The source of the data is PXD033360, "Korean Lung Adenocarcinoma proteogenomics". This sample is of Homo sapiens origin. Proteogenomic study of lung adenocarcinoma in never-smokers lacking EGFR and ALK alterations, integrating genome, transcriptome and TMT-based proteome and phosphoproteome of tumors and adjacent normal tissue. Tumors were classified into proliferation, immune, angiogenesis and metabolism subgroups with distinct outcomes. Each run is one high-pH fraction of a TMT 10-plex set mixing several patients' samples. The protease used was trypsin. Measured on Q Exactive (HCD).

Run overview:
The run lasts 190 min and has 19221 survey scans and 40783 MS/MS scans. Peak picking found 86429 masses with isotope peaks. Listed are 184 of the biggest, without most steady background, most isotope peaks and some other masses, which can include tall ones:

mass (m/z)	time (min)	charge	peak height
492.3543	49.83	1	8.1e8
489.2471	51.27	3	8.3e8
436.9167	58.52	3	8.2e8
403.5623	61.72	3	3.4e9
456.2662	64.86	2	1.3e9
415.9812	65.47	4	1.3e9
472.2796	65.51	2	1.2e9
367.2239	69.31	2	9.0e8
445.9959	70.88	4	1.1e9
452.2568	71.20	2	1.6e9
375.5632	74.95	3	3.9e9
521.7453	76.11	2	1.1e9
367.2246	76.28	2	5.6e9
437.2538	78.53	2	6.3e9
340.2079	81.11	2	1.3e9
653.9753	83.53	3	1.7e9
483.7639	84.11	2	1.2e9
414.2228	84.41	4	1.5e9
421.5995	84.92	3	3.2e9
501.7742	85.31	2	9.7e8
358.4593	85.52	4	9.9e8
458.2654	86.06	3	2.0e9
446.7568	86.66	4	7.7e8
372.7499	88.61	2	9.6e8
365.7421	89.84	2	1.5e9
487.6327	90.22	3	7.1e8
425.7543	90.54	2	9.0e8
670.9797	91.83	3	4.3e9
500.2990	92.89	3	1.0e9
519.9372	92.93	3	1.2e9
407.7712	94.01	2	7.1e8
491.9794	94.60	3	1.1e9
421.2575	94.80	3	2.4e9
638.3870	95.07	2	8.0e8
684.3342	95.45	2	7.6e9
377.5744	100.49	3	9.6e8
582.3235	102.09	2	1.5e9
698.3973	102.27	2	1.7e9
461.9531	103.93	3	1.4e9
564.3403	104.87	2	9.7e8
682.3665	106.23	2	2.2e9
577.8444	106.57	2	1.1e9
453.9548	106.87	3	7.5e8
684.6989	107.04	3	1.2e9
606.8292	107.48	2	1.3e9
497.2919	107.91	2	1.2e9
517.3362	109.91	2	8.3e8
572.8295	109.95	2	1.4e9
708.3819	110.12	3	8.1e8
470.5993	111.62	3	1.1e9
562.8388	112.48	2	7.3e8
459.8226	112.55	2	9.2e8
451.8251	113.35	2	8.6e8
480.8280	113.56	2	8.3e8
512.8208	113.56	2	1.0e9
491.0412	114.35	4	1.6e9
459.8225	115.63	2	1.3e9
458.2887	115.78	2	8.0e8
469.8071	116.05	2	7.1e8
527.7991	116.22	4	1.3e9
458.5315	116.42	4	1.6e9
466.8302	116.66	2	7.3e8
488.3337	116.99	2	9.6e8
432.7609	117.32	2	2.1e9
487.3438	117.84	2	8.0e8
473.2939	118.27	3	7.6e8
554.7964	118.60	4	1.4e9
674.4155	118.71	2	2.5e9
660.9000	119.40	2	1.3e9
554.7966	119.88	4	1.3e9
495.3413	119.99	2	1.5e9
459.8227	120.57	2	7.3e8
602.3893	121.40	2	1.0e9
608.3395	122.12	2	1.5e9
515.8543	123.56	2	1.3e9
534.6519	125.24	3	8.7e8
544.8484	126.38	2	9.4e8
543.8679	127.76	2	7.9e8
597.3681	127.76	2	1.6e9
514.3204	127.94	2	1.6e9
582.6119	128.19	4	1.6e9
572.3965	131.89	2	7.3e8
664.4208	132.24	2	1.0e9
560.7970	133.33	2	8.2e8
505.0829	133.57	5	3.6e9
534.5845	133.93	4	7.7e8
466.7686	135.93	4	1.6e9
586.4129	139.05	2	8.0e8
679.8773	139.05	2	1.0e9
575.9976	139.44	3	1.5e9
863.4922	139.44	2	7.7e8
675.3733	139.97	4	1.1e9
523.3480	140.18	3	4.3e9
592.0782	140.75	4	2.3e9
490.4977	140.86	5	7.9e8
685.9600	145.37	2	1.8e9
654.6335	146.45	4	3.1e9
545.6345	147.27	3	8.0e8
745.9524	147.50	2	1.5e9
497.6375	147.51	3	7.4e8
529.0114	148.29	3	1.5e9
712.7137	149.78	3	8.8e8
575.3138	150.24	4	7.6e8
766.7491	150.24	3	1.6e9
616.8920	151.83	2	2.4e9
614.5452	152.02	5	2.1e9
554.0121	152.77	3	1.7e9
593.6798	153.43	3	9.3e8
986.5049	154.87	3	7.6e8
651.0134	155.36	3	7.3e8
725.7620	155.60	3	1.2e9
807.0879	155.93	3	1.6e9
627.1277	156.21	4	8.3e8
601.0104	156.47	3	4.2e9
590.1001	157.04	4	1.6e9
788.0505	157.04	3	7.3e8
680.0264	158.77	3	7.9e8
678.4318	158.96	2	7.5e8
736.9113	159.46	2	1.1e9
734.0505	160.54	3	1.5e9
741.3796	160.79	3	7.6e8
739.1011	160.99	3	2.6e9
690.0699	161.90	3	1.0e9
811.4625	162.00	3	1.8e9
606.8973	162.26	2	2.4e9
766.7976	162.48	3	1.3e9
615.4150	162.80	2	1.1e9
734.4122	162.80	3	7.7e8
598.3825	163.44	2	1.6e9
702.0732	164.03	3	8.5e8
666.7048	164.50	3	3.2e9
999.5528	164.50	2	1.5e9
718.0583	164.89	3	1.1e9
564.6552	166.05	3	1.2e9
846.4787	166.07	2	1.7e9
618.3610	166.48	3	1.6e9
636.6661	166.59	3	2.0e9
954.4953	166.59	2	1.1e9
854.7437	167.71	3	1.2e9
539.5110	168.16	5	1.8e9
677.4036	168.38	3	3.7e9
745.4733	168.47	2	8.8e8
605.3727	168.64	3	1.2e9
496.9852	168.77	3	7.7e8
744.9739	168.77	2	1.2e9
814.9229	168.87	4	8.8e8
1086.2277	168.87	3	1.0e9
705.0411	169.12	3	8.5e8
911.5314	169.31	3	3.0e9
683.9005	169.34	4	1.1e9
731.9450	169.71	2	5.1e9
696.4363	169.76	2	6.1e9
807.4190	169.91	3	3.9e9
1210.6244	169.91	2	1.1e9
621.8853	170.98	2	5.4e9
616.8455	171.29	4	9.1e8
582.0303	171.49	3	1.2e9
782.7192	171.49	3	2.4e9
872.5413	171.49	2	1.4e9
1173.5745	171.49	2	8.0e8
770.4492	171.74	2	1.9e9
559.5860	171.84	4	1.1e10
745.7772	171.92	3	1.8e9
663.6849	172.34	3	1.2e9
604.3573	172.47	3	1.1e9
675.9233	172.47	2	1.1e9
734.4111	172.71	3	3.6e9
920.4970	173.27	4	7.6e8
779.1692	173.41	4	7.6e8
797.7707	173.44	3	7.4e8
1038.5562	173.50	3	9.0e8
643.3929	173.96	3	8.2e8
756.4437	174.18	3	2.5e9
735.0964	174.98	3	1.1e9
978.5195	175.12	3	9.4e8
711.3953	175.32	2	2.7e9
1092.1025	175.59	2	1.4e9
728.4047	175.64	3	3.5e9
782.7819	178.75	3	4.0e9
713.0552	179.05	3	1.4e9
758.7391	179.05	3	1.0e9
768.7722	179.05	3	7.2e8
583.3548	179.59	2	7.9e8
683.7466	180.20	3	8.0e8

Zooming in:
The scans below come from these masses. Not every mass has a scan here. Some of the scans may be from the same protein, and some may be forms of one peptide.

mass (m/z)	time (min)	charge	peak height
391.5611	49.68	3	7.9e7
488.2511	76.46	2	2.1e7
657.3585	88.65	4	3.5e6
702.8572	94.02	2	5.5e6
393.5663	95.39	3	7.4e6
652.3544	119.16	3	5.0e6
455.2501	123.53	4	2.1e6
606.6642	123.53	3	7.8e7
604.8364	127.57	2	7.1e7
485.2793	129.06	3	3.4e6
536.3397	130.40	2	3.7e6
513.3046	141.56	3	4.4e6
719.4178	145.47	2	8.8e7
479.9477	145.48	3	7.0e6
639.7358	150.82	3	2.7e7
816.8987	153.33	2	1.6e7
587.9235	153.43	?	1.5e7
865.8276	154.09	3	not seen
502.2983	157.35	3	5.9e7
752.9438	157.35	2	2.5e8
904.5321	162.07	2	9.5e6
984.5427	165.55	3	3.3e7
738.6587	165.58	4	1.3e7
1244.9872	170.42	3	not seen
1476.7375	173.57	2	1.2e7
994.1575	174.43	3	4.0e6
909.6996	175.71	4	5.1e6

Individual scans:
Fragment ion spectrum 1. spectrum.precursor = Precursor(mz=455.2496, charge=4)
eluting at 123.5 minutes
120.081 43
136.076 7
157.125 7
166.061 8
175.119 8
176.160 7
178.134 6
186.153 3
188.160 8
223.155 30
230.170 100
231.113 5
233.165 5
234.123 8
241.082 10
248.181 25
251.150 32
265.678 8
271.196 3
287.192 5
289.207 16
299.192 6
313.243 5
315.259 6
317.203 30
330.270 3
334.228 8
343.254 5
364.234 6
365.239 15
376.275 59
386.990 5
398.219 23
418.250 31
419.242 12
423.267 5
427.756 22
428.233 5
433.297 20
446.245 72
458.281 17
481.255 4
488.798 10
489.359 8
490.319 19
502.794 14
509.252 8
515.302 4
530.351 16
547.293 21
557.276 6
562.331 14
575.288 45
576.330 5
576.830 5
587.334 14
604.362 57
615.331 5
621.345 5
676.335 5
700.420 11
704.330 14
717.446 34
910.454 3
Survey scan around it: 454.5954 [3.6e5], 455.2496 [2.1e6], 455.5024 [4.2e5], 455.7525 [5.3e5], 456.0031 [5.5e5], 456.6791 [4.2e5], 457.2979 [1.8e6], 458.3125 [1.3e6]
Ions assigned: 376.275 y1 +K[+229.1629], 490.319 y2 +N, 604.362 y3 +N, 717.446 y4 +I, 427.756 y5^2 +H, 317.203 b1 +[+229.1629]-S, 446.245 b2 +E, 575.288 b3 +E, 704.330 b4 +E, 587.334 y3-17, 700.420 y4-17, 419.242 y5-17^2, 428.233 b2-18, 557.276 b3-18, 289.207 a1, 418.250 a2, 547.293 a3, 676.335 a4, 223.155 internal IH-28, 251.150 internal IH, 364.234 internal IHI, 398.219 internal FIH, 120.081 immonium F, 230.170 whole tag
Sequence: [+229.1629]-SEEEFIHINNK[+229.1629], probability 0.99

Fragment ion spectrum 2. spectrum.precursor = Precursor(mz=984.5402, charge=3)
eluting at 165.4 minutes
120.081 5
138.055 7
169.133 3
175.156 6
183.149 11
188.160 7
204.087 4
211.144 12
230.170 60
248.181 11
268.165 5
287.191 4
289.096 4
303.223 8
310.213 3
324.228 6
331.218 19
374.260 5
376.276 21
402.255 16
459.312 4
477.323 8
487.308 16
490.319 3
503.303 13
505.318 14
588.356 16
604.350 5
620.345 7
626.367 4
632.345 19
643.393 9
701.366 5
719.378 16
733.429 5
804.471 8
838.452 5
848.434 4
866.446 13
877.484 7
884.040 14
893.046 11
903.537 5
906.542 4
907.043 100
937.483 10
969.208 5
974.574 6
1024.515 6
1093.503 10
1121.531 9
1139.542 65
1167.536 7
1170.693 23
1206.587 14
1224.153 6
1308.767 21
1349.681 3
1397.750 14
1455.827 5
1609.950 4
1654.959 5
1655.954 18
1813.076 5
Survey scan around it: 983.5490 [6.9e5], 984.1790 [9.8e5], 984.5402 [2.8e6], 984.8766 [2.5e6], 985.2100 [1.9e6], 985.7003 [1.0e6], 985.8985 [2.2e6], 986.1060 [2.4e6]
Ions assigned: 376.276 y1 +K[+229.1629], 505.318 y2 +T[+27.9949], 620.345 y3 +D, 733.429 y4 +L, 804.471 y5 +A, 903.537 y6 +V, 974.574 y7 +A, 1170.693 y9 +PV, 1813.076 y14, 907.043 y14^2, 331.218 b1 +[+229.1629]-T, 402.255 b2 +A, 503.303 b3 +T, 632.345 b4 +E, 719.378 b5 +S, 866.446 b6 +F, 937.483 b7 +A, 1024.515 b8 +S, 1139.542 b9 +D, 1349.681 b11 +PI, 1224.153 b21^2, 487.308 y2-18, 701.366 b5-18, 848.434 b6-18, 1121.531 b9-18, 303.223 a1, 374.260 a2, 604.350 a4, 838.452 a6, 183.149 internal PI-28, 211.144 internal PI, 268.165 internal PVA, 324.228 internal PIL, 643.393 internal PILYR, 120.081 immonium F, 230.170 whole tag
Sequence: [+229.1629]-TATESFASDPILYRPVAVALDT[+27.9949]K[+229.1629], probability 0.90

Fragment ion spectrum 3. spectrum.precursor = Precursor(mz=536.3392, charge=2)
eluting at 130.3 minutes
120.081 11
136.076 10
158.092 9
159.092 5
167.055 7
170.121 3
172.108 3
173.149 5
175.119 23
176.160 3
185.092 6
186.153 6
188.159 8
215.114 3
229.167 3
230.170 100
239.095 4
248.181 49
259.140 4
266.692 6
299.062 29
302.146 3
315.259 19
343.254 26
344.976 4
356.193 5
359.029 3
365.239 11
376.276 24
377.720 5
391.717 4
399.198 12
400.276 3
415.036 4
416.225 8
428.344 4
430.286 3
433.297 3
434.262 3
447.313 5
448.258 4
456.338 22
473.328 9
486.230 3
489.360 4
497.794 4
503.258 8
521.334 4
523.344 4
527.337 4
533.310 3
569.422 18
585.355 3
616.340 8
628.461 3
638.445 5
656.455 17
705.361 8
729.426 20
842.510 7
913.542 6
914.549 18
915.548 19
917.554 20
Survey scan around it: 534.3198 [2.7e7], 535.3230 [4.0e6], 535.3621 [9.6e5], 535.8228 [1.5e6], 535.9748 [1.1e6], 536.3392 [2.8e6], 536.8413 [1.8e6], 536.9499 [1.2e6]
Ions assigned: 175.119 y1 +R, 416.225 y4 +PSG, 503.258 y5 +S, 616.340 y6 +L, 729.426 y7 +L, 343.254 b1 +[+229.1629]-I, 456.338 b2 +L, 569.422 b3 +L, 656.455 b4 +S, 158.092 y1-17, 215.114 y2-17, 302.146 y3-17, 399.198 y4-17, 486.230 y5-17, 638.445 b4-18, 315.259 a1, 428.344 a2, 628.461 a4, 527.337 p-18^2, 230.170 whole tag
Sequence: [+229.1629]-ILLSPSGR, probability 0.99

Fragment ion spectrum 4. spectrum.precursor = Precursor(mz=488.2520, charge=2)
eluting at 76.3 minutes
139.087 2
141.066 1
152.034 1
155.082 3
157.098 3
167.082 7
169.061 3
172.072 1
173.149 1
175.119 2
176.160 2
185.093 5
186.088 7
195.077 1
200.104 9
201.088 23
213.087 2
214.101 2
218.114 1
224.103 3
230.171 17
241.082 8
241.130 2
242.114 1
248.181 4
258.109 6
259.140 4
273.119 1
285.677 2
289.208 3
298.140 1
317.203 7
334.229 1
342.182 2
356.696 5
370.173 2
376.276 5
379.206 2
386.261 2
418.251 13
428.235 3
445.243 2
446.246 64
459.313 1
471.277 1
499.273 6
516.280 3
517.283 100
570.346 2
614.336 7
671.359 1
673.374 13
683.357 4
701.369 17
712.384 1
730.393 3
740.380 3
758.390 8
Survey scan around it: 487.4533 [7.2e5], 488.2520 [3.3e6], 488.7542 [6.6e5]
Ions assigned: 218.114 y2 +QA, 317.203 b1 +[+229.1629]-S, 446.246 b2 +E, 517.283 b3 +A, 614.336 b4 +P, 701.369 b5 +S, 758.390 b6 +G, 200.104 y2-18, 201.088 y2-17, 258.109 y3-17, 428.235 b2-18, 499.273 b3-18, 683.357 b5-18, 740.380 b6-18, 289.208 a1, 418.251 a2, 673.374 a5, 730.393 a6, 157.098 internal PS-28, 167.082 internal PS-18, 185.093 internal PS, 186.088 internal GQ, 224.103 internal PSG-18, 242.114 internal PSG, 273.119 internal SGQ, 298.140 internal EAP, 370.173 internal PSGQ, 230.171 whole tag
Sequence: [+229.1629]-SEAPSGQA, probability 0.99

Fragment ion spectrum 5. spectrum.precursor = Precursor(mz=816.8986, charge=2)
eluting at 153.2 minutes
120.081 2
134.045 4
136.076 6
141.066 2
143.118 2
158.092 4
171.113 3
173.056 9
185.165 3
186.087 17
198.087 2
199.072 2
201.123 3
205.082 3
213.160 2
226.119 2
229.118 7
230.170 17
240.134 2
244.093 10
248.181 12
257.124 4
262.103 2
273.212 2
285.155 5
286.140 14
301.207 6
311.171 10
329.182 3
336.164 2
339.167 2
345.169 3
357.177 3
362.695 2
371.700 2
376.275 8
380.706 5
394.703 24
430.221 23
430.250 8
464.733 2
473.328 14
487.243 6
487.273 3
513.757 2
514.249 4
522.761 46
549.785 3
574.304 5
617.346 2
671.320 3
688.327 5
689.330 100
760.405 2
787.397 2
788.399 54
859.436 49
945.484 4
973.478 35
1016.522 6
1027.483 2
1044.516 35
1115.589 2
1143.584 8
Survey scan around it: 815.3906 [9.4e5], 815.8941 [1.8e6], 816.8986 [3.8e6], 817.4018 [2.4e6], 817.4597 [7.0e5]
Ions assigned: 134.045 y1 +D, 205.082 y2 +A, 262.103 y3 +G, 301.207 b1 +[+229.1629]-A, 430.250 b2 +E, 487.273 b3 +G, 574.304 b4 +S, 689.330 b5 +D, 788.399 b6 +V, 859.436 b7 +A, 973.478 b8 +N, 1044.516 b9 +A, 1143.584 b10 +V, 244.093 y3-18, 671.320 b5-18, 1027.483 b9-17, 273.212 a1, 760.405 a6, 945.484 a8, 1016.522 a9, 1115.589 a10, 143.118 internal VA-28, 158.092 internal AN-28, 171.113 internal VA, 173.056 internal DG, 185.165 internal VL-28, 186.087 internal AN, 201.123 internal LD-28, 213.160 internal VL, 229.118 internal LD, 257.124 internal ANA, 285.155 internal VAN, 286.140 internal DVA, 357.177 internal LDGA, 230.170 whole tag
Sequence: [+229.1629]-AEGSDVANAVLDGAD, probability 0.99

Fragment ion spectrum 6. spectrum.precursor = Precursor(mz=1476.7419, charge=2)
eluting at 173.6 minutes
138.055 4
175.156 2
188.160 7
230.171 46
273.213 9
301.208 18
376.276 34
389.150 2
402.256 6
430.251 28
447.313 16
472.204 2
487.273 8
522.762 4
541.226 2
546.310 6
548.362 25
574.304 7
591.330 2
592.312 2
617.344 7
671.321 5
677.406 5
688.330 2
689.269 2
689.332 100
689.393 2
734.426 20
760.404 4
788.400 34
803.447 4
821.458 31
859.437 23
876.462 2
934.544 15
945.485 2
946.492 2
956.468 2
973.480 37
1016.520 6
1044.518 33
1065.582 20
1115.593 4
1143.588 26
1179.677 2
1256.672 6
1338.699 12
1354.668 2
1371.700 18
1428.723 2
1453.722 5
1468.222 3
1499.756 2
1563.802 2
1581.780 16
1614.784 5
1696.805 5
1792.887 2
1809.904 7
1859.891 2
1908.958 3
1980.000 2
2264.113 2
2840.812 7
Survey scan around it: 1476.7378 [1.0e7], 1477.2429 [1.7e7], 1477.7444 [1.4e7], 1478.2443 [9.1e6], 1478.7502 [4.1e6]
Against scan 5, this peptide measures about 1319.69 Da heavier. The peaks in common include scan 5's b3, b4, b5, b6, b7, b8, b9 and b10. Moved by the same mass: that scan's y1 to 1453.722 (y11 here), y3 to 1581.780 (y13 here).
Ions assigned: 376.276 y1 +K[+229.1629], 447.313 y2 +A, 548.362 y3 +T, 677.406 y4 +E, 734.426 y5 +G, 821.458 y6 +S, 934.544 y7 +L, 1065.582 y8 +M, 1338.699 y10 +C[+57.0215]I, 1453.722 y11 +D, 1581.780 y13 +GA, 1696.805 y14 +D, 1809.904 y15 +L, 1908.958 y16 +V, 1980.000 y17 +A, 301.208 b1 +[+229.1629]-A, 430.251 b2 +E, 487.273 b3 +G, 574.304 b4 +S, 689.332 b5 +D, 788.400 b6 +V, 859.437 b7 +A, 973.480 b8 +N, 1044.518 b9 +A, 1143.588 b10 +V, 1256.672 b11 +L, 1371.700 b12 +D, 1428.723 b13 +G, 1499.756 b14 +A, 1614.784 b15 +D, 803.447 y6-18, 671.321 b5-18, 1354.668 b12-17, 273.213 a1, 402.256 a2, 546.310 a4, 760.404 a6, 945.485 a8, 1016.520 a9, 1115.593 a10, 1468.222 p-17^2, 389.150 internal DC[+57.0215]I, 230.171 whole tag, 946.492 a8 13C
Sequence: [+229.1629]-AEGSDVANAVLDGADC[+57.0215]IMLSGETAK[+229.1629], probability 0.99

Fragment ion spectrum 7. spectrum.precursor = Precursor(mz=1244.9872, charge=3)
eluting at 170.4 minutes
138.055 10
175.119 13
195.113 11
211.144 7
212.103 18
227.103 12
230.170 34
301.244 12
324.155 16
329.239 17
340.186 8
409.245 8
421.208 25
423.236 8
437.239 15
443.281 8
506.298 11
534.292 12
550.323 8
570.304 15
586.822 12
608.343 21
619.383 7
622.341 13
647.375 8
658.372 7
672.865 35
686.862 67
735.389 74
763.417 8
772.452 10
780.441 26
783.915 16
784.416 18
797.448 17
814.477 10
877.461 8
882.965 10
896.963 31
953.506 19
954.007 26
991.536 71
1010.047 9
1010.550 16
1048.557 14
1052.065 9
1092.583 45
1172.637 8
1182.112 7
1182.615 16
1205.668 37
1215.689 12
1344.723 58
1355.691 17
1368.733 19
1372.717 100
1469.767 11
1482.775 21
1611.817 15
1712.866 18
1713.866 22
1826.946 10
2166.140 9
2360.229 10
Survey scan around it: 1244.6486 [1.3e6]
Ions assigned: 175.119 y1 +R, 423.236 y3 +FT, 570.304 y4 +F, 780.441 y6 +PI, 991.536 y8 +PN, 1092.583 y9 +T, 1205.668 y10 +I, 1368.733 y11 +Y, 1482.775 y12 +N, 1611.817 y13 +E, 1712.866 y14 +T, 329.239 b1 +[+229.1629]-V, 443.281 b2 +N, 658.372 b4 +SQ, 814.477 b5 +R, 1172.637 b8 +PFN, 586.822 b8^2, 622.341 b9^2 +A, 1372.717 b10 +E, 686.862 b10^2, 1469.767 b11 +P, 735.389 b11^2, 783.915 b12^2 +P, 896.963 b14^2 +PE, 953.506 b15^2 +L, 1010.047 b16^2 +L, 1182.112 b19^2 +TEN, 763.417 y6-17, 877.461 y7-17, 797.448 b5-17, 1355.691 b10-17, 1052.065 b17-17^2, 301.244 a1, 1344.723 a10, 195.113 internal PP, 211.144 internal PI, 212.103 internal PN, 227.103 internal EP, 324.155 internal EPP, 340.186 internal PEL, 421.208 internal EPPP, 437.239 internal PPEL, 534.292 internal PPPEL, 550.323 internal PPELL, 647.375 internal PPPELL, 230.170 whole tag, 784.416 b12^2 13C, 954.007 b15^2 13C, 1010.550 b16^2 13C, 1182.615 b19^2 13C, 1713.866 y14 13C
Sequence: [+229.1629]-VNSQRPFNAEPPPELLTENYITPNPIFFTR selected as M+2, probability 0.99

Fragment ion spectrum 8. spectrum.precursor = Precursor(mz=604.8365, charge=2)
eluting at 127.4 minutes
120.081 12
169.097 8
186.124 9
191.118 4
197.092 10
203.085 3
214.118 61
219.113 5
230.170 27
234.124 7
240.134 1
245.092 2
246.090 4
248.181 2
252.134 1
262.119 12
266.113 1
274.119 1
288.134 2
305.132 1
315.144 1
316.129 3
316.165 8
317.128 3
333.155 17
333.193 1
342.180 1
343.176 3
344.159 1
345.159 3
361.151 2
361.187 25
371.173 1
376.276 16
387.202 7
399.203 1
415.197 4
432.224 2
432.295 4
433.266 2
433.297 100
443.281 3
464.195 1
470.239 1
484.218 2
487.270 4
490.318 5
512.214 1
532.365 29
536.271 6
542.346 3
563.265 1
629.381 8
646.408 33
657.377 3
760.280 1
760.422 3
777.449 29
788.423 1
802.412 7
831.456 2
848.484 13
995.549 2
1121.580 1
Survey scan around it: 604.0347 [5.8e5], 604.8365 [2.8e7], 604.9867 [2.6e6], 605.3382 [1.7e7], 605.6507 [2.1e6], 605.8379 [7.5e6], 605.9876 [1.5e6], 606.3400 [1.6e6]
Ions assigned: 376.276 y1 +K[+229.1629], 433.297 y2 +G, 532.365 y3 +V, 646.408 y4 +N, 777.449 y5 +M, 848.484 y6 +A, 995.549 y7 +F, 214.118 b2 +VN, 361.187 b3 +F, 432.224 b4 +A, 563.265 b5 +M, 629.381 y4-17, 760.422 y5-17, 831.456 y6-17, 197.092 b2-17, 343.176 b3-18, 344.159 b3-17, 415.197 b4-17, 186.124 a2, 333.193 a3, 191.118 internal FA-28, 203.085 internal AM, 219.113 internal FA, 234.124 internal NF-28, 246.090 internal MN, 262.119 internal NF, 317.128 internal AMN, 333.155 internal NFA, 345.159 internal MNV, 464.195 internal NFAM, 120.081 immonium F, 230.170 whole tag
Sequence: VNFAMNVGK[+229.1629], probability 0.99

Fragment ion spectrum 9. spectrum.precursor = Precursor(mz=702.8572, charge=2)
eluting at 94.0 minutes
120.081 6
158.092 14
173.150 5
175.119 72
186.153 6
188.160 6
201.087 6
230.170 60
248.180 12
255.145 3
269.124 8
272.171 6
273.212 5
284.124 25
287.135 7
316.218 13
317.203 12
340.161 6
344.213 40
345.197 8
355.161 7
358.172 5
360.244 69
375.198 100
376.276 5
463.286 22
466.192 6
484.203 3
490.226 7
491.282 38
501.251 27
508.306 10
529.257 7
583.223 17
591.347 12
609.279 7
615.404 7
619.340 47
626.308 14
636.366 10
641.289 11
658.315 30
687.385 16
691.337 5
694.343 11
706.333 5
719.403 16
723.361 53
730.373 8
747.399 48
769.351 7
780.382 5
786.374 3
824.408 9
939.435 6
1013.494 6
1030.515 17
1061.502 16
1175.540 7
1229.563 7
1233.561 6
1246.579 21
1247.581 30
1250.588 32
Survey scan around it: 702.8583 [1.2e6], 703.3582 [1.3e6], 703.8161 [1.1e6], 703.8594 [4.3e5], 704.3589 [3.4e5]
Ions assigned: 175.119 y1 +R, 375.198 y3 +AE, 490.226 y4 +D, 658.315 y6 +PA, 786.374 y7 +Q, 1061.502 y9 +FQ, 344.213 b1 +[+229.1629]-N, 491.282 b2 +F, 619.340 b3 +Q, 747.399 b4 +Q, 1030.515 b7 +PAD, 158.092 y1-17, 287.135 y2-17, 358.172 y3-17, 641.289 y6-17, 769.351 y7-17, 730.373 b4-17, 1013.494 b7-17, 316.218 a1, 463.286 a2, 591.347 a3, 719.403 a4, 694.343 p-17^2, 201.087 internal AE, 284.124 internal PAD, 355.161 internal PADA, 484.203 internal PADAE, 120.081 immonium F, 230.170 whole tag
Sequence: [+229.1629]-NFQQPADAER, probability 0.99

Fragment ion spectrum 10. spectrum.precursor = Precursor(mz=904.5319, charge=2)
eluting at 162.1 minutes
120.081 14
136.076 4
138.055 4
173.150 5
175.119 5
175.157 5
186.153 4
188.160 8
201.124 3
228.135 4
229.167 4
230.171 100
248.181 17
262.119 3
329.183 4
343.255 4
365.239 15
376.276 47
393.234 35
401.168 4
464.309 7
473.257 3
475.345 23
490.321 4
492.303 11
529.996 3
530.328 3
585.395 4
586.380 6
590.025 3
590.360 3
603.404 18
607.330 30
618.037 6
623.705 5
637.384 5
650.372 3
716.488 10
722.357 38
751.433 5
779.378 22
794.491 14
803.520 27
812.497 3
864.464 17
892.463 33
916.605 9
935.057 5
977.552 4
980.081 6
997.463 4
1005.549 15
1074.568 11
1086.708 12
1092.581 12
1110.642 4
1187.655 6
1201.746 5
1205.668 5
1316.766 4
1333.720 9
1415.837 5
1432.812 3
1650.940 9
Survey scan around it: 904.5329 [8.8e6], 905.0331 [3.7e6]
Ions assigned: 376.276 y1 +K[+229.1629], 475.345 y2 +V, 603.404 y3 +Q, 716.488 y4 +L, 803.520 y5 +S, 916.605 y6 +I, 1086.708 y8 +GL, 1201.746 y9 +D, 1316.766 y10 +D, 1415.837 y11 +V, 393.234 b1 +[+229.1629]-Y, 492.303 b2 +V, 607.330 b3 +D, 722.357 b4 +D, 779.378 b5 +G, 892.463 b6 +L, 1005.549 b7 +I, 1092.581 b8 +S, 1205.668 b9 +L, 1333.720 b10 +Q, 585.395 y3-18, 586.380 y3-17, 650.372 y10-17^2, 1074.568 b8-18, 1187.655 b9-18, 365.239 a1, 464.309 a2, 864.464 a6, 977.552 a7, 201.124 internal IS, 228.135 internal QV, 329.183 internal SLQ, 401.168 internal DDGL, 136.076 immonium Y, 230.171 whole tag
Sequence: [+229.1629]-YVDDGLISLQVK[+229.1629], probability 0.99

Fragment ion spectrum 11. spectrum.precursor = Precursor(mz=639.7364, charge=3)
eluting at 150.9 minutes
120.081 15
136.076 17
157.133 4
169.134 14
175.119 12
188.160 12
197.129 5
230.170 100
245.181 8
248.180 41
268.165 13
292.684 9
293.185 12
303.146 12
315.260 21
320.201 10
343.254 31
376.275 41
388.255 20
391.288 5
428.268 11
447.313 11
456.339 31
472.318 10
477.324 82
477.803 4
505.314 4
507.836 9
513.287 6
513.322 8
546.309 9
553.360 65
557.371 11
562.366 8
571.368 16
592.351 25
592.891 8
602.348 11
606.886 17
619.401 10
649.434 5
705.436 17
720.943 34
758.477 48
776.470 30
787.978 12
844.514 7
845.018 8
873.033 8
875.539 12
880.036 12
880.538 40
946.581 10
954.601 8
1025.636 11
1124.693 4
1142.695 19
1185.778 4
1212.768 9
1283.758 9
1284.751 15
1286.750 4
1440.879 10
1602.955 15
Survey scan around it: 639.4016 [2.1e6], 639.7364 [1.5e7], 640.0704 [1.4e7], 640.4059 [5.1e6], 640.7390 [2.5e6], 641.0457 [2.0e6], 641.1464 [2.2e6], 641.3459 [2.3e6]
Ions assigned: 376.275 y1 +K[+229.1629], 477.324 y2 +T, 592.351 y3 +D, 705.436 y4 +L, 776.470 y5 +A, 875.539 y6 +V, 946.581 y7 +A, 1142.695 y9 +PV, 787.978 y12^2 +LYR, 343.254 b1 +[+229.1629]-I, 456.339 b2 +L, 619.401 b3 +Y, 388.255 b4^2 +R, 571.368 b8^2, 1212.768 b9 +A, 606.886 b9^2, 1440.879 b11 +LD, 720.943 b11^2, 758.477 b4-17, 428.268 b5-17^2, 954.601 b6-17, 477.803 b6-17^2, 1025.636 b7-17, 513.322 b7-17^2, 562.366 b8-18^2, 315.260 a1, 169.134 internal PV-28, 197.129 internal PV, 268.165 internal PVA, 136.076 immonium Y, 230.170 whole tag
Sequence: [+229.1629]-ILYRPVAVALDTK[+229.1629], probability 0.99

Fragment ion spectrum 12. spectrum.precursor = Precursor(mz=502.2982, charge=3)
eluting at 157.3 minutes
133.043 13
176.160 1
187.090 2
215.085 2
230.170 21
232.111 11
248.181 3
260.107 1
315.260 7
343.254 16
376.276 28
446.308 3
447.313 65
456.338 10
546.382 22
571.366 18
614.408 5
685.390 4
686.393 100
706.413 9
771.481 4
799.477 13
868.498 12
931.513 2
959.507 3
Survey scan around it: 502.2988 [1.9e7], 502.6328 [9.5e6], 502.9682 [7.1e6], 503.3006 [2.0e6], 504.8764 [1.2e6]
Ions assigned: 376.276 y1 +K[+229.1629], 447.313 y2 +A, 546.382 y3 +V, 706.413 y4 +C[+57.0215], 343.254 b1 +[+229.1629]-I, 456.338 b2 +L, 571.366 b3 +D, 686.393 b4 +D, 799.477 b5 +I, 959.507 b6 +C[+57.0215], 315.260 a1, 771.481 a5, 931.513 a6, 232.111 internal C[+57.0215]V-28, 260.107 internal C[+57.0215]V, 133.043 immonium C(cam), 230.170 whole tag
Sequence: [+229.1629]-ILDDIC[+57.0215]VAK[+229.1629], probability 0.99

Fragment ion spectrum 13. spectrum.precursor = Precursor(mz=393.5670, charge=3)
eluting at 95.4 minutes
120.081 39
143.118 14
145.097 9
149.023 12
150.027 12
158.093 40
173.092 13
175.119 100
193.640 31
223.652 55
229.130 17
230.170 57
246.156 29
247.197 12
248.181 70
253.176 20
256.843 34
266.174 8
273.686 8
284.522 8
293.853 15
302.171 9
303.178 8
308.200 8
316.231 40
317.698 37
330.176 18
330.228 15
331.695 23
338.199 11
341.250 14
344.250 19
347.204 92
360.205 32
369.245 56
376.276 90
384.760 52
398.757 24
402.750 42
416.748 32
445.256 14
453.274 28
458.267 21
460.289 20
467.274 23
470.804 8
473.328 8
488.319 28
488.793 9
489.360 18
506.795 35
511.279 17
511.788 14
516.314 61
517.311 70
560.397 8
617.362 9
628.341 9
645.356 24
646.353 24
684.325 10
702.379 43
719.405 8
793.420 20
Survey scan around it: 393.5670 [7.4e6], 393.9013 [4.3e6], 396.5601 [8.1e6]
Ions assigned: 175.119 y1 +R, 246.156 y2 +A, 347.204 y3 +T, 460.289 y4 +L, 517.311 y5 +G, 646.353 y6 +E, 793.420 y7 +F, 193.640 b1^2 +[+229.1629]-R, 331.695 b3^2 +FE, 719.405 b4 +G, 360.205 b4^2, 416.748 b5^2 +L, 467.274 b6^2 +T, 158.093 y1-17, 229.130 y2-17, 330.176 y3-17, 628.341 y6-18, 516.314 b2-17, 645.356 b3-17, 702.379 b4-17, 458.267 b6-18^2, 145.097 internal TA-28, 173.092 internal TA, 120.081 immonium F, 230.170 whole tag
Sequence: [+229.1629]-RFEGLTAR, probability 0.99

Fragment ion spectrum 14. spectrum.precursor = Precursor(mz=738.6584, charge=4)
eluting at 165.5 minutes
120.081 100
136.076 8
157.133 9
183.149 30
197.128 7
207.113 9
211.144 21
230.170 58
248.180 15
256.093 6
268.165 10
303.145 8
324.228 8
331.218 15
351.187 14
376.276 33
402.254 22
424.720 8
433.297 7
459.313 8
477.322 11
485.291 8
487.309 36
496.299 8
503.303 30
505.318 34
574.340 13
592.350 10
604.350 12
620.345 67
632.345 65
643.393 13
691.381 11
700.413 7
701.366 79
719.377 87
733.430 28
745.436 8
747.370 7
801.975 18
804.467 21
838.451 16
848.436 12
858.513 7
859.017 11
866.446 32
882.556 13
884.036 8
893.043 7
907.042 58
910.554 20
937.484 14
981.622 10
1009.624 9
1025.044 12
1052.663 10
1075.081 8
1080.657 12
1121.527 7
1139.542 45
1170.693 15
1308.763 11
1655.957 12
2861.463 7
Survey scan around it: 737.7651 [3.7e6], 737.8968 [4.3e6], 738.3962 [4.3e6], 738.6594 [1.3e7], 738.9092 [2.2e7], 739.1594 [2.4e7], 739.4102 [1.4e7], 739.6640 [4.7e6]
The same neutral mass as scan 2, in a different charge state and at about the same time. Shared peaks include scan 2's b9, y1, y2, y3, y4, y5, y9 and y14^2.
Ions assigned: 376.276 y1 +K[+229.1629], 505.318 y2 +T[+27.9949], 620.345 y3 +D, 733.430 y4 +L, 804.467 y5 +A, 1170.693 y9, 745.436 y11^2 +YR, 801.975 y12^2 +L, 858.513 y13^2 +I, 907.042 y14^2 +P, 331.218 b1 +[+229.1629]-T, 402.254 b2 +A, 503.303 b3 +T, 632.345 b4 +E, 719.377 b5 +S, 866.446 b6 +F, 937.484 b7 +A, 1139.542 b9 +SD, 1025.044 b17^2, 487.309 y2-18, 485.291 b3-18, 701.366 b5-18, 848.436 b6-18, 1121.527 b9-18, 604.350 a4, 691.381 a5, 838.451 a6, 183.149 internal PI-28, 197.128 internal PV, 211.144 internal PI, 268.165 internal PVA, 324.228 internal PIL, 643.393 internal PILYR, 120.081 immonium F, 136.076 immonium Y, 230.170 whole tag, 859.017 y13^2 13C
Sequence: [+229.1629]-TATESFASDPILYRPVAVALDT[+27.9949]K[+229.1629], probability 0.85 or another sequence or form, probability 0.15

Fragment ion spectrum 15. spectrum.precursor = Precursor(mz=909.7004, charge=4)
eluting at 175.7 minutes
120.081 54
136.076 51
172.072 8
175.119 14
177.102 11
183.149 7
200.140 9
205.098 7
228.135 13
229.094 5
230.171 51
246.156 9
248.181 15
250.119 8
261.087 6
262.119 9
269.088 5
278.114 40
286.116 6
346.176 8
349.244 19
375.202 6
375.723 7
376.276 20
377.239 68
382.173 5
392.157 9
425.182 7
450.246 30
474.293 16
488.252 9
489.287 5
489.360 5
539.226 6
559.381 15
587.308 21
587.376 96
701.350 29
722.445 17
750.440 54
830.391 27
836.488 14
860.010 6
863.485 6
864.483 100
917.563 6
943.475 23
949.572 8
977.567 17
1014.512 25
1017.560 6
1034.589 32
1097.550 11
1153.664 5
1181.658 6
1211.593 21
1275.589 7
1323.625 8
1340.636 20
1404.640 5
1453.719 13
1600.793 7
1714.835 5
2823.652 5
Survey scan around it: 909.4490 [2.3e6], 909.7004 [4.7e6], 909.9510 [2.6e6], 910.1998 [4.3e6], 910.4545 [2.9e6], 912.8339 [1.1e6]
Ions assigned: 175.119 y1 +R, 246.156 y2 +A, 450.246 y4 +GF, 587.308 y5 +H, 701.350 y6 +N, 830.391 y7 +E, 943.475 y8 +L, 1014.512 y9 +A, 1275.589 y11 +NM[+15.9949], 1404.640 y12 +E, 377.239 b1 +[+229.1629]-F, 474.293 b2 +P, 587.376 b3 +L, 750.440 b4 +Y, 864.483 b5 +N, 977.567 b6 +L, 1034.589 b7 +G, 1181.658 b8 +F, 1097.550 y10-64, 1211.593 y11-64, 1340.636 y12-64, 1453.719 y13-64, 1600.793 y14-64, 1714.835 y15-64, 1017.560 b7-17, 349.244 a1, 559.381 a3, 722.445 a4, 836.488 a5, 949.572 a6, 1153.664 a8, 172.072 internal GN, 177.102 internal GF-28, 200.140 internal NL-28, 205.098 internal GF, 228.135 internal NL, 229.094 internal NN, 250.119 internal YN-28, 262.119 internal NF, 278.114 internal YN, 286.116 internal GNN, 375.202 internal NFL, 392.157 internal NYN, 425.182 internal YNF, 488.252 internal PLYN, 539.226 internal NYNF, 120.081 immonium F, 136.076 immonium Y, 230.171 whole tag
Sequence: [+229.1629]-FPLYNLGFGNNLNYNFLENM[+15.9949]ALENHGFAR selected as M+1, probability 0.95

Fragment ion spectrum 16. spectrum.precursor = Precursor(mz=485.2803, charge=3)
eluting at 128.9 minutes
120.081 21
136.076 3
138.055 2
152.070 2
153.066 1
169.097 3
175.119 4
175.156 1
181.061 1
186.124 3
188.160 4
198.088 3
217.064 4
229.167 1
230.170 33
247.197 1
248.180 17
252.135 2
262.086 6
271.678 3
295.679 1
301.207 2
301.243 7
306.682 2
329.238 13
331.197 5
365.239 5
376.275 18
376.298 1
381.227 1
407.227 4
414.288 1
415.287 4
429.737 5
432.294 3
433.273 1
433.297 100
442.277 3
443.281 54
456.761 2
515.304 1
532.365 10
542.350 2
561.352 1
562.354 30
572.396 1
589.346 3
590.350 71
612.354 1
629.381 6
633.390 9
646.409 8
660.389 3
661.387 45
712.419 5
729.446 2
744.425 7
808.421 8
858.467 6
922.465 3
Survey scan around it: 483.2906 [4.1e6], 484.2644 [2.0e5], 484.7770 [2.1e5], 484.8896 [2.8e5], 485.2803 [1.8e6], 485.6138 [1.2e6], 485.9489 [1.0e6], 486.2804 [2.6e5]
Compared with scan 8, the neutral mass is about 245.16 Da heavier. Recurring here: scan 8's y1, y2, y3 and y4. Moved by the same mass: that scan's b5 to 808.421.
Ions assigned: 376.275 y1 +K[+229.1629], 433.297 y2 +G, 532.365 y3 +V, 646.409 y4 +N, 329.238 b1 +[+229.1629]-V, 443.281 b2 +N, 590.350 b3 +F, 661.387 b4 +A, 808.421 b5 +M[+15.9949], 922.465 b6 +N, 629.381 y4-17, 729.446 y5-64, 744.425 b5-64, 858.467 b6-64, 301.243 a1, 415.287 a2, 562.354 a3, 633.390 a4, 262.086 internal M[+15.9949]N, 120.081 immonium F, 230.170 whole tag
Sequence: [+229.1629]-VNFAM[+15.9949]NVGK[+229.1629], probability 0.99

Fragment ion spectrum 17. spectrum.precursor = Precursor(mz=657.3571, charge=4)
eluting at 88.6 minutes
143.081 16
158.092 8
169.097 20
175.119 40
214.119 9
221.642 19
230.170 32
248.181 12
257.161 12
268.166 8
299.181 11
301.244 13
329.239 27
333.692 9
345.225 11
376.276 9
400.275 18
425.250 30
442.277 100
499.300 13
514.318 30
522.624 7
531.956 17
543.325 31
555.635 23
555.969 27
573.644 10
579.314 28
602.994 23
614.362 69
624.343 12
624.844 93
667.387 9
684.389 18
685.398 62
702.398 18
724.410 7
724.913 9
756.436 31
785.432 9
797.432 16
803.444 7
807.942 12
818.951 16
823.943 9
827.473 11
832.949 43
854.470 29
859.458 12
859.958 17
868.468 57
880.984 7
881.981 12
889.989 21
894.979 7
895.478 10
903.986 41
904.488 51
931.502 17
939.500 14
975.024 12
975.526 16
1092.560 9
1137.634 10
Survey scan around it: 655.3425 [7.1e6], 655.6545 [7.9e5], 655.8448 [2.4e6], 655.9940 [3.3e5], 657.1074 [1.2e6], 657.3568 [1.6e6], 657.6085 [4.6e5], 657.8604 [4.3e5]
Ions assigned: 175.119 y1 +R, 345.225 y3 +AV, 442.277 y4 +P, 221.642 y4^2, 543.325 y5 +T, 614.362 y6 +A, 685.398 y7 +A, 756.436 y8 +A, 827.473 y9 +A, 1137.634 y13, 724.410 y16^2 +GPR, 329.239 b1 +[+229.1629]-V, 400.275 b2 +A, 514.318 b3 +N, 702.398 b5 +TS, 803.444 b6 +T, 931.502 b7 +Q, 158.092 y1-17, 257.161 y2-17, 425.250 y4-17, 667.387 y7-18, 684.389 b5-18, 785.432 b6-18, 301.244 a1, 143.081 internal AA, 169.097 internal PA, 214.119 internal AAA, 268.166 internal PAV, 230.170 whole tag, 724.913 y16^2 13C
Sequence: [+229.1629]-VANTSTQTM[+15.9949]GPRPAAAAAAATPAVR, probability 0.90

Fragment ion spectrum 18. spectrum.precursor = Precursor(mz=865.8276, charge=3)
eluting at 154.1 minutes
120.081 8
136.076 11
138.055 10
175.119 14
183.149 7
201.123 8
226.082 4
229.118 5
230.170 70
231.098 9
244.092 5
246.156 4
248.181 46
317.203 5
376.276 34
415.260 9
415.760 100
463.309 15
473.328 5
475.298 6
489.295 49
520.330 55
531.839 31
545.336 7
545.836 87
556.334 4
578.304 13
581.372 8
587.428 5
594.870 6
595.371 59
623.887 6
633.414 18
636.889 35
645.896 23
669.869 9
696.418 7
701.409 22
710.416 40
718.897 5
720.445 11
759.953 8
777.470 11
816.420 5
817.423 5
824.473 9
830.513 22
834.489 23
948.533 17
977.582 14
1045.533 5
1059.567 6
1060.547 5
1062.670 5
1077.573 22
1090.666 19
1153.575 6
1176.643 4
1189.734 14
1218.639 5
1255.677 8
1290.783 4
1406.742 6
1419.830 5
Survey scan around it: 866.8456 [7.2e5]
Ions assigned: 376.276 y1 +K[+229.1629], 463.309 y2 +S, 520.330 y3 +G, 633.414 y4 +L, 720.445 y5 +S, 777.470 y6 +G, 834.489 y7 +G, 948.533 y8 +N, 1077.573 y9 +E, 1176.643 y10 +V, 1406.742 y12 +TE, 587.428 b1 +[+229.1629]-K[+229.1629], 830.513 b4 +GAD, 415.760 b4^2, 977.582 b5 +F, 489.295 b5^2, 1090.666 b6 +L, 545.836 b6^2, 1189.734 b7 +V, 595.371 b7^2, 1290.783 b8 +T, 645.896 b8^2, 1419.830 b9 +E, 710.416 b9^2, 759.953 b10^2 +V, 824.473 b11^2 +E, 1059.567 y9-18, 1060.547 y9-17, 636.889 b8-18^2, 701.409 b9-18^2, 1062.670 a6, 201.123 internal VT, 226.082 internal EN-18, 229.118 internal EV, 231.098 internal TE, 244.092 internal EN, 120.081 immonium F, 230.170 whole tag
Sequence: [+229.1629]-K[+229.1629]GADFLVTEVENGGSLGSK[+229.1629], probability 0.99

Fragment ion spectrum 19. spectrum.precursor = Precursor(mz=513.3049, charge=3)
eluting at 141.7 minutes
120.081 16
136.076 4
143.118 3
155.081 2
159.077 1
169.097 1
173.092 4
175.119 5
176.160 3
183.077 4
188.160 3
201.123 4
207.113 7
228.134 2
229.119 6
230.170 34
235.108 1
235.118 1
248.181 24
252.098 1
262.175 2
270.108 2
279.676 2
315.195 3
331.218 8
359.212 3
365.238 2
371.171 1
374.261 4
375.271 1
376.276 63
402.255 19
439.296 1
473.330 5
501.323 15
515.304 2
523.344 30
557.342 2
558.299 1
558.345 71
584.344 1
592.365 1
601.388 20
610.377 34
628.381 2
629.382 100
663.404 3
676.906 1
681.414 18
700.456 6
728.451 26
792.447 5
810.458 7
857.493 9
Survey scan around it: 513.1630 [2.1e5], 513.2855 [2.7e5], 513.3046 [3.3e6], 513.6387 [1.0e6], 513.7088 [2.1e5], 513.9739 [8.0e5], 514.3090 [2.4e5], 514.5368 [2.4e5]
Ions assigned: 376.276 y1 +K[+229.1629], 523.344 y2 +F, 262.175 y2^2, 610.377 y3 +S, 681.414 y4 +A, 810.458 y5 +E, 331.218 b1 +[+229.1629]-T, 402.255 b2 +A, 501.323 b3 +V, 558.345 b4 +G, 629.382 b5 +A, 728.451 b6 +V, 857.493 b7 +E, 592.365 y3-18, 663.404 y4-18, 792.447 y5-18, 374.261 a2, 473.330 a3, 601.388 a5, 700.456 a6, 159.077 internal AS, 201.123 internal VE-28, 207.113 internal SF-28, 228.134 internal AVG, 229.119 internal VE, 235.108 internal SF, 120.081 immonium F, 230.170 whole tag
Sequence: [+229.1629]-TAVGAVEASFK[+229.1629], probability 0.99

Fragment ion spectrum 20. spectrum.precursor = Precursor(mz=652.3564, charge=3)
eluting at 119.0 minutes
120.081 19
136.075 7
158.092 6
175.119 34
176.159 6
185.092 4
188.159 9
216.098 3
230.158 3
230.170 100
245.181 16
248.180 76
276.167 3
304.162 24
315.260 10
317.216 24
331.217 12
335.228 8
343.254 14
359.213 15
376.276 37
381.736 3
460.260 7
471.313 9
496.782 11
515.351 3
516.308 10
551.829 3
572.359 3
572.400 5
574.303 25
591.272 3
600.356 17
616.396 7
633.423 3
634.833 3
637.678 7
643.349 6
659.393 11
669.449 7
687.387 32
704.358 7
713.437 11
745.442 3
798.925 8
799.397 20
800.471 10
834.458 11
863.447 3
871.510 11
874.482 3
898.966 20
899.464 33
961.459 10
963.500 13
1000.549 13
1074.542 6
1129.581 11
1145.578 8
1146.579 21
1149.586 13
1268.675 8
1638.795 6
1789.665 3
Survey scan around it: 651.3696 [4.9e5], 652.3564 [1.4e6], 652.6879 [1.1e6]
Ions assigned: 376.276 y1 +K[+229.1629], 633.423 y3 +TR, 317.216 y3^2, 381.736 y4^2 +E, 496.782 y6^2 +TE, 1268.675 y8 +FE, 634.833 y8^2, 798.925 y11^2 +TNL, 359.213 b1 +[+229.1629]-E, 460.260 b2 +T, 574.303 b3 +N, 687.387 b4 +L, 834.458 b5 +F, 963.500 b6 +E, 515.351 y2-17, 616.396 y3-17, 745.442 y4-17, 874.482 y5-17, 331.217 a1, 659.393 a4, 120.081 immonium F, 230.170 whole tag
Sequence: [+229.1629]-ETNLFETEETRK[+229.1629], probability 0.99

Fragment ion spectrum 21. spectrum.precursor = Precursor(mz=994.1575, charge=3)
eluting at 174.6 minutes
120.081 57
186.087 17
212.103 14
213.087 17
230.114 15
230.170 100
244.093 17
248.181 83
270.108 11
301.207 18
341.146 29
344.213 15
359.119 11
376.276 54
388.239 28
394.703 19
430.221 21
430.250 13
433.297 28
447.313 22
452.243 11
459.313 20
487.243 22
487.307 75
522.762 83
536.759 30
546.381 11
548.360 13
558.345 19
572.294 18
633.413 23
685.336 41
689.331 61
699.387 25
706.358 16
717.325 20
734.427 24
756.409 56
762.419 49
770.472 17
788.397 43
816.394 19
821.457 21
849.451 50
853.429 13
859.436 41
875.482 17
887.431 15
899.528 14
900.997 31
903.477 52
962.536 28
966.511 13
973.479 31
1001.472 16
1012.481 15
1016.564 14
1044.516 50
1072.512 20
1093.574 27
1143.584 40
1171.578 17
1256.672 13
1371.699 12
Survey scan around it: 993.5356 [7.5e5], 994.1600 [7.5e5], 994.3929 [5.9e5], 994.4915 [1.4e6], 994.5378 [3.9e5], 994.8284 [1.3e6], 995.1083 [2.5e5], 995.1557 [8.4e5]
Against scan 6, this peptide measures about 27.98 Da heavier. The peaks in common include that scan's b9, b10, b11, b12, y1, y2, y3 and y5. Shifted by that mass: scan 6's y6 to 849.451, y7 to 962.536, y8 to 1093.574.
Ions assigned: 376.276 y1 +K[+229.1629], 447.313 y2 +A, 548.360 y3 +T, 734.427 y5 +GE, 849.451 y6 +S[+27.9949], 962.536 y7 +L, 1093.574 y8 +M, 301.207 b1 +[+229.1629]-A, 430.250 b2 +E, 689.331 b5 +GSD, 788.397 b6 +V, 859.436 b7 +A, 973.479 b8 +N, 1044.516 b9 +A, 1143.584 b10 +V, 1256.672 b11 +L, 1371.699 b12 +D, 244.093 internal DGA, 359.119 internal DGAD, 230.170 whole tag
Sequence: [+229.1629]-AEGSDVANAVLDGADC[+57.0215]IMLS[+27.9949]GETAK[+229.1629], probability 0.65 or [+229.1629]-AEGSDVANAVLDGADC[+57.0215]IMLSGET[+27.9949]AK[+229.1629], probability 0.10 or another sequence or form, probability 0.25

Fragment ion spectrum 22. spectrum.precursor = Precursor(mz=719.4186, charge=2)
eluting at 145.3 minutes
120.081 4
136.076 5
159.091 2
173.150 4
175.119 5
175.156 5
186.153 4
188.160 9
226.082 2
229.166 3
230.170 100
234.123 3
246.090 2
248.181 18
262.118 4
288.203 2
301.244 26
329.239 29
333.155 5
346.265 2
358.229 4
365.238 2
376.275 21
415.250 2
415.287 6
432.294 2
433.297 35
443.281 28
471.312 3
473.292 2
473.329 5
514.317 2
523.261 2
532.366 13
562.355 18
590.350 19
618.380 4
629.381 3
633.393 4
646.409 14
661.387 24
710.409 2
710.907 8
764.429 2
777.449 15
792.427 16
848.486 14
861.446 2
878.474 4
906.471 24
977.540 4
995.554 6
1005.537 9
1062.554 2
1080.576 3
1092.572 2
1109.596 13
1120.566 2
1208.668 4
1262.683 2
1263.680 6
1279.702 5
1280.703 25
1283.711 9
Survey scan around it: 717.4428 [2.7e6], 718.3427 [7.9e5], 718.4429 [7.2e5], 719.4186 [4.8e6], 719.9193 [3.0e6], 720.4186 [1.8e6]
Compared with scan 8, this peptide measures about 229.16 Da heavier. Recurring here: that scan's y1, y2, y3, y4, y5, y6 and y7. Moved by the same mass: that scan's b2 to 443.281, b3 to 590.350, b4 to 661.387, b5 to 792.427.
Ions assigned: 376.275 y1 +K[+229.1629], 433.297 y2 +G, 532.366 y3 +V, 646.409 y4 +N, 777.449 y5 +M, 848.486 y6 +A, 995.554 y7 +F, 1109.596 y8 +N, 329.239 b1 +[+229.1629]-V, 443.281 b2 +N, 590.350 b3 +F, 661.387 b4 +A, 792.427 b5 +M, 906.471 b6 +N, 1005.537 b7 +V, 1062.554 b8 +G, 629.381 y4-17, 1092.572 y8-17, 301.244 a1, 415.287 a2, 562.355 a3, 633.393 a4, 764.429 a5, 878.474 a6, 977.540 a7, 710.409 p-18^2, 710.907 p-17^2, 234.123 internal NF-28, 246.090 internal MN, 262.118 internal NF, 333.155 internal NFA, 120.081 immonium F, 230.170 whole tag
Sequence: [+229.1629]-VNFAMNVGK[+229.1629], probability 0.99

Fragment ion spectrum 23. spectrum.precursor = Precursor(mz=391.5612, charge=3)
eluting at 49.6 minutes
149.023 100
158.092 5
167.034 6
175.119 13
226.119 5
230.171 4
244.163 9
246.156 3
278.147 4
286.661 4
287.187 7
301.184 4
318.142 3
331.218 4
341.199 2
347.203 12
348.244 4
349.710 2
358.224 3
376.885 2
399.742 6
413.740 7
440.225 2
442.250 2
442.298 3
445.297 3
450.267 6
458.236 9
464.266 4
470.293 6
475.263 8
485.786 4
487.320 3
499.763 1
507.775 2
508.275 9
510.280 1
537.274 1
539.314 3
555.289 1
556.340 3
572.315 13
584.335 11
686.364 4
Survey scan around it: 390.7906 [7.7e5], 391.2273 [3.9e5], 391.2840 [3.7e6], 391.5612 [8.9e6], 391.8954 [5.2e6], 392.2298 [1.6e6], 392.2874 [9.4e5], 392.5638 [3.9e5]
Ions assigned: 175.119 y1 +R, 246.156 y2 +A, 347.203 y3 +T, 475.263 y4 +Q, 572.315 y5 +P, 286.661 y5^2, 686.364 y6 +N, 331.218 b1 +[+229.1629]-T, 487.320 b2 +R, 244.163 b2^2, 301.184 b3^2 +N, 349.710 b4^2 +P, 413.740 b5^2 +Q, 464.266 b6^2 +T, 158.092 y1-17, 458.236 y4-17, 555.289 y5-17, 278.147 y5-17^2, 470.293 b2-17, 584.335 b3-17, 341.199 b4-17^2, 226.119 internal PQ, 230.171 whole tag
Sequence: [+229.1629]-TRNPQTAR, probability 0.99

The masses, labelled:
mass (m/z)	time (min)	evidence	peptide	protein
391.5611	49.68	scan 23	[+229.1629]-TRNPQTAR	PKM
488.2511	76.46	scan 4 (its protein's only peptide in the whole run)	[+229.1629]-SEAPSGQA	DPP3 (rests on one peptide)
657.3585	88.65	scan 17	[+229.1629]-VANTSTQTM[+15.9949]GPRPAAAAAAATPAVR	PABPC1
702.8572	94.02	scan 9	[+229.1629]-NFQQPADAER	PABPC1 (or a close relative)
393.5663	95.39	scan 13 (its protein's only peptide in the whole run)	[+229.1629]-RFEGLTAR	STK38 (rests on one peptide)
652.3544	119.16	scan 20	[+229.1629]-ETNLFETEETRK[+229.1629]	KARS1
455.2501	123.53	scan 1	[+229.1629]-SEEEFIHINNK[+229.1629]	KARS1
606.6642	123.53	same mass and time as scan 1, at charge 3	[+229.1629]-SEEEFIHINNK[+229.1629]	KARS1
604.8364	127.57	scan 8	VNFAMNVGK[+229.1629]	PKM
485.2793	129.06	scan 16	[+229.1629]-VNFAM[+15.9949]NVGK[+229.1629]	PKM
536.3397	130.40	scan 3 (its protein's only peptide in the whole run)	[+229.1629]-ILLSPSGR	SIGLEC1 (rests on one peptide)
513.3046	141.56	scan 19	[+229.1629]-TAVGAVEASFK[+229.1629]	PKM
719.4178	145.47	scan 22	[+229.1629]-VNFAMNVGK[+229.1629]	PKM
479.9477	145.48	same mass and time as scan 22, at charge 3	[+229.1629]-VNFAMNVGK[+229.1629]	PKM
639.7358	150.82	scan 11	[+229.1629]-ILYRPVAVALDTK[+229.1629]	PKM
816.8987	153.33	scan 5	[+229.1629]-AEGSDVANAVLDGAD	PKM
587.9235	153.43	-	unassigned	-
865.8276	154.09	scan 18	[+229.1629]-K[+229.1629]GADFLVTEVENGGSLGSK[+229.1629]	PKM
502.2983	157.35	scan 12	[+229.1629]-ILDDIC[+57.0215]VAK[+229.1629]	KARS1
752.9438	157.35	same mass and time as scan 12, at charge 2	[+229.1629]-ILDDIC[+57.0215]VAK[+229.1629]	KARS1
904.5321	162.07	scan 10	[+229.1629]-YVDDGLISLQVK[+229.1629]	PKM
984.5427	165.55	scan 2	[+229.1629]-TATESFASDPILYRPVAVALDT[+27.9949]K[+229.1629]	PKM
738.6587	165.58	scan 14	[+229.1629]-TATESFASDPILYRPVAVALDT[+27.9949]K[+229.1629]	PKM
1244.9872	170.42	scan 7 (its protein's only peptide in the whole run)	[+229.1629]-VNSQRPFNAEPPPELLTENYITPNPIFFTR selected as M+2	SUOX (rests on one peptide)
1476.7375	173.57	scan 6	[+229.1629]-AEGSDVANAVLDGADC[+57.0215]IMLSGETAK[+229.1629]	PKM
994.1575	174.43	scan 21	[+229.1629]-AEGSDVANAVLDGADC[+57.0215]IMLS[+27.9949]GETAK[+229.1629] (uncertain)	PKM, if the peptide is right
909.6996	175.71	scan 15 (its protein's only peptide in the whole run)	[+229.1629]-FPLYNLGFGNNLNYNFLENM[+15.9949]ALENHGFAR selected as M+1	ITIH3 (rests on one peptide)

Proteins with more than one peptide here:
- Scans 1, 12 and 20: 3 peptides of Lysine--tRNA ligase (KARS1, Q15046). These scans cover residues 165-175 and 410-430 of its 597 residues.
- Scans 2, 5, 6, 8, 10, 11, 14, 16, 18, 19, 22 and 23: 9 peptides of Pyruvate kinase PKM (PKM, P14618). These scans cover residues 93-115, 175-186, 188-206, 343-367, 412-422, 454-461 and 490-498 of its 531 residues. Scan 21 may belong here too.
- Scans 9 and 17: 2 peptides of Polyadenylate-binding protein 1 (PABPC1, P11940). These scans cover residues 58-67 and 482-506 of its 636 residues. 1 of the peptides could also come from a close relative.